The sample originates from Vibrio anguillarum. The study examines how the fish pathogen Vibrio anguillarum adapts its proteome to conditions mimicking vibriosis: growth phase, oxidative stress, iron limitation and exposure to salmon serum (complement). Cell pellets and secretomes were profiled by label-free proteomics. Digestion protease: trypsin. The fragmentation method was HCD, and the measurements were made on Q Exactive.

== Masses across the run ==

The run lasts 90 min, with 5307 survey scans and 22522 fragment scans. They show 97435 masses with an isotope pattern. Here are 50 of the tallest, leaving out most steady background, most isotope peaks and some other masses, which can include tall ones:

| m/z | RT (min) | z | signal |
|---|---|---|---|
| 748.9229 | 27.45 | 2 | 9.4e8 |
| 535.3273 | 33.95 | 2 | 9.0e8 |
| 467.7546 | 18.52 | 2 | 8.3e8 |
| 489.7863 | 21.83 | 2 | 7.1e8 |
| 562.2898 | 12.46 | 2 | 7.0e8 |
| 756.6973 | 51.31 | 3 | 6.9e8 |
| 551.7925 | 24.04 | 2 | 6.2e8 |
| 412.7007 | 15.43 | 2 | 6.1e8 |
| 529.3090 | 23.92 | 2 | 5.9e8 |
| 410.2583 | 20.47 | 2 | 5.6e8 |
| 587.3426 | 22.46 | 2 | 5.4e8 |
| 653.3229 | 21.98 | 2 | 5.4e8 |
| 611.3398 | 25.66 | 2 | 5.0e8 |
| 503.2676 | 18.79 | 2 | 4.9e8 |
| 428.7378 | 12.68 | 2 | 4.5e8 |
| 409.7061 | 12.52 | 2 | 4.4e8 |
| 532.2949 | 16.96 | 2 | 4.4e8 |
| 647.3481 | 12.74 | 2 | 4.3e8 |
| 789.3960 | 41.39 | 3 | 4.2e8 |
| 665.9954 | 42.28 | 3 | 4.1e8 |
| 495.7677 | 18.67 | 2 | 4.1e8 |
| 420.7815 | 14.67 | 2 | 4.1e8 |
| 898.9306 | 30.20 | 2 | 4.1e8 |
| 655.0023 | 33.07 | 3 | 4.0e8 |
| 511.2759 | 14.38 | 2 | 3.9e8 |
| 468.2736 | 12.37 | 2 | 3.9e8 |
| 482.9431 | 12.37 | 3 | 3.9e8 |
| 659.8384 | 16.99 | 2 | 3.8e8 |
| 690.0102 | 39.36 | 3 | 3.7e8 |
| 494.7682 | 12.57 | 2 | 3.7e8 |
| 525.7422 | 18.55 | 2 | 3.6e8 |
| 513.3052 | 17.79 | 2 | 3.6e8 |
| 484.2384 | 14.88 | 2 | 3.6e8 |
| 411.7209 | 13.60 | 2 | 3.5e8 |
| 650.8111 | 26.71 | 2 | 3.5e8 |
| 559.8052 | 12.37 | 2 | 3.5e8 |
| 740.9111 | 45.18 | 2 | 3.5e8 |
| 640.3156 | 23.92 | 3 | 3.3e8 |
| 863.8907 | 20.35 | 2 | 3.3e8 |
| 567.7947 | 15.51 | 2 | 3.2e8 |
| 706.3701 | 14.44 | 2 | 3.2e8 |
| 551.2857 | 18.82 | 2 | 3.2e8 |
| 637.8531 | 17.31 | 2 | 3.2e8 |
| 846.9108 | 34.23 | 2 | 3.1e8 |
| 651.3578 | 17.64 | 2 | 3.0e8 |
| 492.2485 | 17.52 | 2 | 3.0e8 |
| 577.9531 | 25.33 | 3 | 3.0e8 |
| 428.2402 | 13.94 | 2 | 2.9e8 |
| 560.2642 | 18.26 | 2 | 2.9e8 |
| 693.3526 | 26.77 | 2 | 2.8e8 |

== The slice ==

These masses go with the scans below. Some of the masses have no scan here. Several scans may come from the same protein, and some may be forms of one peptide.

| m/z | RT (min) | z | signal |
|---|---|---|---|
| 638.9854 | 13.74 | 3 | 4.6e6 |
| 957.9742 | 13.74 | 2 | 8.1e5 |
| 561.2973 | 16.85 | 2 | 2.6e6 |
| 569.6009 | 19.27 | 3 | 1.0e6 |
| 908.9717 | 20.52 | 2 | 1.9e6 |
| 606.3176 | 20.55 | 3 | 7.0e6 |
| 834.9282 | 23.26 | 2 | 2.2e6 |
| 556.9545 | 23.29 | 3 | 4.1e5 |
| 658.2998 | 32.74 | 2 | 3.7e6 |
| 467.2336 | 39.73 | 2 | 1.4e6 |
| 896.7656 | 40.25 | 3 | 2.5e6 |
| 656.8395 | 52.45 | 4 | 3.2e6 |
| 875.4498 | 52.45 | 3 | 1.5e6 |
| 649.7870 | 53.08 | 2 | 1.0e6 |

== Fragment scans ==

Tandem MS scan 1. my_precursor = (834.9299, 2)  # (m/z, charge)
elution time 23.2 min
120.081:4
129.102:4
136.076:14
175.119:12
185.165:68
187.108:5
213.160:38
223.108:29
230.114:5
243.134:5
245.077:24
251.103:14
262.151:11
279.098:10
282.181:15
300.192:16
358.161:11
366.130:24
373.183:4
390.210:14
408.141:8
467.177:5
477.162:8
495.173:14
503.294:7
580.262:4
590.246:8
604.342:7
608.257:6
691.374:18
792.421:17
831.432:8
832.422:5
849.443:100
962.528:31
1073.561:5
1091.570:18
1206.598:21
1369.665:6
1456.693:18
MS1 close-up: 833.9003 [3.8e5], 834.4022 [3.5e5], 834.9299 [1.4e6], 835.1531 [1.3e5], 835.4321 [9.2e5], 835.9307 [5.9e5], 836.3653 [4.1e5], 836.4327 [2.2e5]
Possible identities:
#1 LVSYDEIGTSTIQSR | near certain
Matched peaks:
m/z 136.076: immonium Y
m/z 175.119: y1
m/z 185.165: a2
m/z 187.108: int(VS)
m/z 213.160: b2
m/z 223.108: int(SY-CO)
m/z 243.134: int(EI)
m/z 245.077: int(DE)
m/z 251.103: int(SY)
m/z 262.151: y2
m/z 279.098: int(YD)
m/z 282.181: b3-H2O
m/z 300.192: b3
m/z 358.161: int(DEI)
m/z 366.130: int(SYD)
m/z 373.183: y3-NH3
m/z 390.210: y3
m/z 408.141: int(YDE)
m/z 495.173: int(SYDE)
m/z 503.294: y4
m/z 604.342: y5
m/z 691.374: y6
m/z 792.421: y7
m/z 831.432: y8-H2O
m/z 832.422: y8-NH3
m/z 849.443: y8
m/z 962.528: y9
m/z 1073.561: y10-H2O
m/z 1091.570: y10
m/z 1206.598: y11
m/z 1369.665: y12
m/z 1456.693: y13

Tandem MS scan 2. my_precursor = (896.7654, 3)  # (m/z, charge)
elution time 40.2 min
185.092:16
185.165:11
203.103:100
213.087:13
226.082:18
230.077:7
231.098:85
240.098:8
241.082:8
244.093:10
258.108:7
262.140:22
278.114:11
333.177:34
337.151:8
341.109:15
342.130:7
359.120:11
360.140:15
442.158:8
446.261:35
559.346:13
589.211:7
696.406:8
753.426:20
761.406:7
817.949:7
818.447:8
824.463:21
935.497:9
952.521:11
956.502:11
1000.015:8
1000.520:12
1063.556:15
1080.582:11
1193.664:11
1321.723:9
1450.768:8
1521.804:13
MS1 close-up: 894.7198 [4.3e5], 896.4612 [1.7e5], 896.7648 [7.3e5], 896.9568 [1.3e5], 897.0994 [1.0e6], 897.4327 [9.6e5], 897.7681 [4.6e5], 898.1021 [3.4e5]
Possible identities:
#1 TEENDTSGGYLAEQLQQAGHILADK | near certain
Matched peaks:
m/z 203.103: a2
m/z 213.087: b2-H2O
m/z 226.082: int(EN-H2O)
m/z 230.077: int(ND)
m/z 231.098: b2
m/z 240.098: int(EQ-H2O)
m/z 244.093: int(EN)
m/z 258.108: int(EQ)
m/z 262.140: y2
m/z 278.114: int(GGY)
m/z 333.177: y3
m/z 341.109: int(END-H2O)
m/z 342.130: b3-H2O
m/z 359.120: int(END)
m/z 360.140: b3
m/z 446.261: y4
m/z 559.346: y5
m/z 589.211: b5
m/z 696.406: y6
m/z 753.426: y7
m/z 761.406: y14^2+
m/z 817.949: y15^2+
m/z 818.447: y15^2+ isotope
m/z 824.463: y8
m/z 935.497: y9-NH3
m/z 952.521: y9
m/z 956.502: y18^2+
m/z 1000.015: y19^2+
m/z 1000.520: y19^2+ isotope
m/z 1063.556: y10-NH3
m/z 1080.582: y10
m/z 1193.664: y11
m/z 1321.723: y12
m/z 1450.768: y13
m/z 1521.804: y14

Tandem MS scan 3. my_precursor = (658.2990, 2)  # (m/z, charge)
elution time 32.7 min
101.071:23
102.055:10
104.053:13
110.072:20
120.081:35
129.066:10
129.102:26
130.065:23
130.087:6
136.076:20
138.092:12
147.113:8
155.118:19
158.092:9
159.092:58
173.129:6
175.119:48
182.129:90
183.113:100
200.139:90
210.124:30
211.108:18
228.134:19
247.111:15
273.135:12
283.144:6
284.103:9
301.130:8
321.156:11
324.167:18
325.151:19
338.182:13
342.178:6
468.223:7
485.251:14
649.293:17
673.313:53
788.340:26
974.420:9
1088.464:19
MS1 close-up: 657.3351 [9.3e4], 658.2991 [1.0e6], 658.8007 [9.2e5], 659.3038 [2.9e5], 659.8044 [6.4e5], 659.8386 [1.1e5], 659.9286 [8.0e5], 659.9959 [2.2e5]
Possible identities:
#1 QVNWDGMFYR | near certain
Matched peaks:
m/z 101.071: a1
m/z 104.053: immonium M
m/z 120.081: immonium F
m/z 136.076: immonium Y
m/z 158.092: y1-NH3
m/z 159.092: immonium W
m/z 175.119: y1
m/z 200.139: a2
m/z 210.124: b2-H2O
m/z 211.108: b2-NH3
m/z 228.134: b2
m/z 273.135: int(NW-CO)
m/z 301.130: int(NW)
m/z 321.156: y2-NH3
m/z 324.167: b3-H2O
m/z 325.151: b3-NH3
m/z 338.182: y2
m/z 342.178: b3
m/z 468.223: y3-NH3
m/z 485.251: y3
m/z 649.293: parent-H2O^2+
m/z 673.313: y5
m/z 788.340: y6
m/z 974.420: y7
m/z 1088.464: y8

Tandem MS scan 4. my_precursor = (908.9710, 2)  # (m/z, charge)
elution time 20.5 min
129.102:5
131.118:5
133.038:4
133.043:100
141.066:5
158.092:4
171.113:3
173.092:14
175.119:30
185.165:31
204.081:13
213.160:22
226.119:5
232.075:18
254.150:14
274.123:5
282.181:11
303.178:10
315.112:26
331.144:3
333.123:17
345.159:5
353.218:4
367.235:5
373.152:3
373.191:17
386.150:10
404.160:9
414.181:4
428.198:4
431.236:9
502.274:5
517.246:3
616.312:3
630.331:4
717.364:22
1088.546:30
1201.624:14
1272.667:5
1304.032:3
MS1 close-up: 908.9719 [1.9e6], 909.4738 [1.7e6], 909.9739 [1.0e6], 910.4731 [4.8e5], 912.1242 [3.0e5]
Possible identities:
#1 VLC(+57.02)ATALGNTVSQAQQR | near certain
Matched peaks:
m/z 133.043: immonium C(cam)
m/z 158.092: y1-NH3
m/z 171.113: int(LG)
m/z 173.092: int(AT)
m/z 175.119: y1
m/z 185.165: a2
m/z 204.081: int(C(+57.02)A-CO)
m/z 213.160: b2
m/z 232.075: int(C(+57.02)A)
m/z 274.123: int(LC(+57.02))
m/z 303.178: y2
m/z 315.112: int(C(+57.02)AT-H2O)
m/z 333.123: int(C(+57.02)AT)
m/z 345.159: int(LC(+57.02)A)
m/z 373.191: b3
m/z 404.160: int(C(+57.02)ATA)
m/z 431.236: y3
m/z 502.274: y4
m/z 616.312: b6
m/z 630.331: y5
m/z 717.364: y6
m/z 1088.546: y10
m/z 1201.624: y11
m/z 1272.667: y12

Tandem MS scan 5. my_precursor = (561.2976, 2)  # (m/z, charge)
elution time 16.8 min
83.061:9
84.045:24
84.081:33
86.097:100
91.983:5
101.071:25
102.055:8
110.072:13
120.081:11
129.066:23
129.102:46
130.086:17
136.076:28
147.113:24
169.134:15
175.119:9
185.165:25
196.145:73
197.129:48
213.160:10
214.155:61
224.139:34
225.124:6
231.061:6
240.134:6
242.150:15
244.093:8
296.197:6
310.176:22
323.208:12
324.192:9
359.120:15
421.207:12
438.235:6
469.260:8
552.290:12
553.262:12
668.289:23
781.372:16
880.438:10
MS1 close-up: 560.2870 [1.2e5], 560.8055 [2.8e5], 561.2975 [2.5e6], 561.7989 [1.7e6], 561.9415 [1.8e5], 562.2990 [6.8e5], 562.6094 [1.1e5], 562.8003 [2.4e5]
Possible identities:
#1 QIVIDDQYK | near certain
Matched peaks:
m/z 84.045: immonium Q-NH3
m/z 84.081: immonium K-NH3
m/z 86.097: immonium L/I
m/z 101.071: a1
m/z 129.102: y1-H2O
m/z 130.086: y1-NH3
m/z 136.076: immonium Y
m/z 147.113: y1
m/z 185.165: int(IV-CO)
m/z 213.160: int(IV)
m/z 214.155: a2
m/z 224.139: b2-H2O
m/z 225.124: b2-NH3
m/z 231.061: int(DD)
m/z 242.150: b2
m/z 244.093: int(DQ)
m/z 310.176: y2
m/z 323.208: b3-H2O
m/z 324.192: b3-NH3
m/z 359.120: int(DDQ)
m/z 421.207: y3-NH3
m/z 438.235: y3
m/z 552.290: parent-H2O^2+
m/z 553.262: y4
m/z 668.289: y5
m/z 781.372: y6
m/z 880.438: y7

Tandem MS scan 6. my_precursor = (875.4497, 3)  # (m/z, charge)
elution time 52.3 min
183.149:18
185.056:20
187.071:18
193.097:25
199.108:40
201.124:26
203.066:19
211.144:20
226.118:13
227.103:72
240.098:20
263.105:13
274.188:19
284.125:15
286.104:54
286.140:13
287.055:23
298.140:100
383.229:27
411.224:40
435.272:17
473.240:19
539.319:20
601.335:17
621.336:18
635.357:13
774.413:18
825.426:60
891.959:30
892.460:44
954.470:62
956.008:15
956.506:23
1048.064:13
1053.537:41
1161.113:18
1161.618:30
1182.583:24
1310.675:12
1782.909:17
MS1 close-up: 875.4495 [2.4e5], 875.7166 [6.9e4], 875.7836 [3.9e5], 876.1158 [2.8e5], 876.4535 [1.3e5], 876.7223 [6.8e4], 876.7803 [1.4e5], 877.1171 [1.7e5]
Possible identities:
#1 DSTPEALKPLFDKEVEGFGELFR | near certain
Matched peaks:
m/z 185.056: b2-H2O
m/z 203.066: b2
m/z 286.104: b3-H2O
m/z 286.140: int(STP)
m/z 298.140: int(PEA)
m/z 411.224: int(PEAL)
m/z 435.272: y3
m/z 473.240: int(PLFD)
m/z 539.319: int(PEALK)
m/z 601.335: int(PLFDK)
m/z 621.336: y5
m/z 774.413: y20^3+
m/z 825.426: y7
m/z 891.959: y15^2+
m/z 892.460: y15^2+ isotope
m/z 954.470: y8
m/z 956.008: y16^2+
m/z 956.506: y16^2+ isotope
m/z 1048.064: y18^2+
m/z 1053.537: y9
m/z 1161.113: y20^2+
m/z 1161.618: y20^2+ isotope
m/z 1182.583: y10
m/z 1310.675: y11
m/z 1782.909: y15

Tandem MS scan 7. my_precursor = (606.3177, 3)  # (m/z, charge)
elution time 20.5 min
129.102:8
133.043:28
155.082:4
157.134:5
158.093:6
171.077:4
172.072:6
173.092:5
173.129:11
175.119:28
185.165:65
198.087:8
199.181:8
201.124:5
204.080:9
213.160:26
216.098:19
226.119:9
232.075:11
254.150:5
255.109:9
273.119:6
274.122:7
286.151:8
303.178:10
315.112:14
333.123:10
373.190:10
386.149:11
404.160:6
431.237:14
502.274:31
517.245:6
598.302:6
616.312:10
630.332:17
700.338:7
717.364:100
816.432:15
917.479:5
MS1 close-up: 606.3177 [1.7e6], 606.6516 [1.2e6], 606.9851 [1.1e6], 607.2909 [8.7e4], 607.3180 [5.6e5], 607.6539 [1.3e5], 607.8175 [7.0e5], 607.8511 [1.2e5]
Same neutral mass as scan 4, in a different charge state and at about the same time. Recurring here: scan 4's b3, b6, y1, y2, y3, y4, y5 and y6.
Possible identities:
#1 VLC(+57.02)ATALGNTVSQAQQR | near certain
Matched peaks:
m/z 133.043: immonium C(cam)
m/z 155.082: int(AT-H2O)
m/z 158.093: y1-NH3
m/z 172.072: int(GN)
m/z 173.092: int(AT)
m/z 173.129: int(TV-CO)
m/z 175.119: y1
m/z 185.165: a2
m/z 198.087: int(NT-H2O)
m/z 201.124: int(TV)
m/z 204.080: int(C(+57.02)A-CO)
m/z 213.160: b2
m/z 216.098: int(NT)
m/z 232.075: int(C(+57.02)A)
m/z 255.109: int(GNT-H2O)
m/z 273.119: int(GNT)
m/z 274.122: int(LC(+57.02))
m/z 286.151: y2-NH3
m/z 303.178: y2
m/z 315.112: int(C(+57.02)AT-H2O)
m/z 333.123: int(C(+57.02)AT)
m/z 373.190: b3
m/z 404.160: int(C(+57.02)ATA)
m/z 431.237: y3
m/z 502.274: y4
m/z 598.302: b6-H2O
m/z 616.312: b6
m/z 630.332: y5
m/z 700.338: y6-NH3
m/z 717.364: y6
m/z 816.432: y7
m/z 917.479: y8

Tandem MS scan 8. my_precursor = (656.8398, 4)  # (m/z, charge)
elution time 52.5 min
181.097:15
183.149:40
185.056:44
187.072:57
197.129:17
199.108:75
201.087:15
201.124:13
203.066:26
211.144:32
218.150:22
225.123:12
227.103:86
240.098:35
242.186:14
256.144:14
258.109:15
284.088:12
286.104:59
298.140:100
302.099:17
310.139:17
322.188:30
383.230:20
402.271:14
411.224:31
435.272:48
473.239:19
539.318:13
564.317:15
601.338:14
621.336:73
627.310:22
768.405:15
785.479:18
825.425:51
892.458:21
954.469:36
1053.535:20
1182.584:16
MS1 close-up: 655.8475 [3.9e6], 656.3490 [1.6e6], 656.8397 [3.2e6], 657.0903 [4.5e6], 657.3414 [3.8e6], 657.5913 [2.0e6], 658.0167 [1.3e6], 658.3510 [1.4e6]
The same neutral mass as scan 6, in a different charge state and at about the same time. The peaks in common include that scan's b2, y3, y5, y7, y8, y9 and y10.
Possible identities:
#1 DSTPEALKPLFDKEVEGFGELFR | very likely
Matched peaks:
m/z 185.056: b2-H2O
m/z 203.066: b2
m/z 286.104: b3-H2O
m/z 298.140: int(PEA)
m/z 322.188: y2
m/z 411.224: int(PEAL)
m/z 435.272: y3
m/z 473.239: int(PLFD)
m/z 539.318: int(PEALK)
m/z 564.317: y4
m/z 601.338: int(PLFDK)
m/z 621.336: y5
m/z 768.405: y6
m/z 825.425: y7
m/z 954.469: y8
m/z 1053.535: y9
m/z 1182.584: y10

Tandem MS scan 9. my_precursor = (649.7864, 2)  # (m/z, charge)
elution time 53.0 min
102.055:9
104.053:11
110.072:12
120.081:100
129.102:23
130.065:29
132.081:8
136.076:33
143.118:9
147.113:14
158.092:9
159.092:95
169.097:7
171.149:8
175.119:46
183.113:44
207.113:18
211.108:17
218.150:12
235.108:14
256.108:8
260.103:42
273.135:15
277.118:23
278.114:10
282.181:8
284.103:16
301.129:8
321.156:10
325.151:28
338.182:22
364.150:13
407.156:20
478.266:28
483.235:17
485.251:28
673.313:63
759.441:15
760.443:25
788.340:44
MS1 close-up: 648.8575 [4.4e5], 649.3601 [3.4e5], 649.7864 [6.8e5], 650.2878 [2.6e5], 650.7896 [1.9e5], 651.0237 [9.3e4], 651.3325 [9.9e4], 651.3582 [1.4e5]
Relative to scan 3, this peptide measures about 17.03 Da lighter. The peaks in common include scan 3's y1, y2, y3, y5 and y6. Moved by the same mass: that scan's b2 to 211.108, b3 to 325.151.
Possible identities:
#1 (-17.03)-QVNWDGMFYR | near certain
Matched peaks:
m/z 104.053: immonium M
m/z 120.081: immonium F
m/z 136.076: immonium Y
m/z 158.092: y1-NH3
m/z 159.092: immonium W
m/z 175.119: y1
m/z 183.113: a2
m/z 211.108: b2
m/z 273.135: int(NW-CO)
m/z 301.129: int(NW)
m/z 321.156: y2-NH3
m/z 325.151: b3
m/z 338.182: y2
m/z 485.251: y3
m/z 673.313: y5
m/z 788.340: y6

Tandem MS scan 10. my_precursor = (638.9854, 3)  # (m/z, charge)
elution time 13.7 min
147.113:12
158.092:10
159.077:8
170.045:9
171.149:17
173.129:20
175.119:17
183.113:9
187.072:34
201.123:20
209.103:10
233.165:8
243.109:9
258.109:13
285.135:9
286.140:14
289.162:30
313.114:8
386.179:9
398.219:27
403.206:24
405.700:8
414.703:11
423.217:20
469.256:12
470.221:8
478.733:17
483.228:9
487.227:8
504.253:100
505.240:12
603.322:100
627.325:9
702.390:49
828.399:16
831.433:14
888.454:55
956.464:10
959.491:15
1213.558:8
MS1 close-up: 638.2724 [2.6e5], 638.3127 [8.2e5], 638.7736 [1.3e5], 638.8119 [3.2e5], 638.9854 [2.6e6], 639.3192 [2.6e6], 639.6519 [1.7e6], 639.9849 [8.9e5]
Possible identities:
#1 IFHAGTSNQAGEVVTNGGR | near certain
Matched peaks:
m/z 158.092: y1-NH3
m/z 159.077: int(GT)
m/z 173.129: int(VT-CO)
m/z 175.119: y1
m/z 183.113: int(VT-H2O)
m/z 187.072: int(GE)
m/z 201.123: int(VT)
m/z 209.103: int(HA)
m/z 233.165: a2
m/z 243.109: int(NQ)
m/z 258.109: int(AGE)
m/z 285.135: int(FH)
m/z 286.140: int(GEV)
m/z 289.162: y3
m/z 386.179: y4-NH3
m/z 398.219: b3
m/z 403.206: y4
m/z 405.700: b8-H2O^2+
m/z 414.703: b8^2+
m/z 469.256: b4
m/z 470.221: b9-NH3^2+
m/z 478.733: b9^2+
m/z 487.227: y5-NH3
m/z 504.253: y5
m/z 603.322: y6
m/z 627.325: b6
m/z 702.390: y7
m/z 828.399: b8
m/z 831.433: y8
m/z 888.454: y9
m/z 956.464: b9
m/z 959.491: y10
m/z 1213.558: b12

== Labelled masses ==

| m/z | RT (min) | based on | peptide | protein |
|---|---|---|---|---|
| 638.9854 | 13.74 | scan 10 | IFHAGTSNQAGEVVTNGGR | purD |
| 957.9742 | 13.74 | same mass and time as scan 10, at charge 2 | IFHAGTSNQAGEVVTNGGR | purD |
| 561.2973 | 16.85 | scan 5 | QIVIDDQYK | moaB |
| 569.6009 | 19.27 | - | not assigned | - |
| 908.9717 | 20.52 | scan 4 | VLC(+57.02)ATALGNTVSQAQQR | purD |
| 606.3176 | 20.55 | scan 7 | VLC(+57.02)ATALGNTVSQAQQR | purD |
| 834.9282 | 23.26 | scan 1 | LVSYDEIGTSTIQSR | moaB |
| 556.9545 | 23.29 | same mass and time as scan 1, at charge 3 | LVSYDEIGTSTIQSR | moaB |
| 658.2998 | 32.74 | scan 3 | QVNWDGMFYR | purD |
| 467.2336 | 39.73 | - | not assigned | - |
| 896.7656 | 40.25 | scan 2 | TEENDTSGGYLAEQLQQAGHILADK | moaB |
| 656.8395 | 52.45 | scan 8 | DSTPEALKPLFDKEVEGFGELFR | moaB |
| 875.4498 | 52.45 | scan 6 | DSTPEALKPLFDKEVEGFGELFR | moaB |
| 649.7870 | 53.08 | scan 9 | (-17.03)-QVNWDGMFYR | purD |

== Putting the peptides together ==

- Scans 1, 2, 5, 6 and 8: 4 peptides of Molybdenum cofactor biosynthesis protein B (moaB, A0A191W2R4). These scans cover residues 23-56 and 85-122 of its 170 residues.
- Scans 3, 4, 7, 9 and 10: 3 peptides of Phosphoribosylamine--glycine ligase (purD, A0AAW4ART4). These scans cover residues 364-399 and 406-415 of its 431 residues.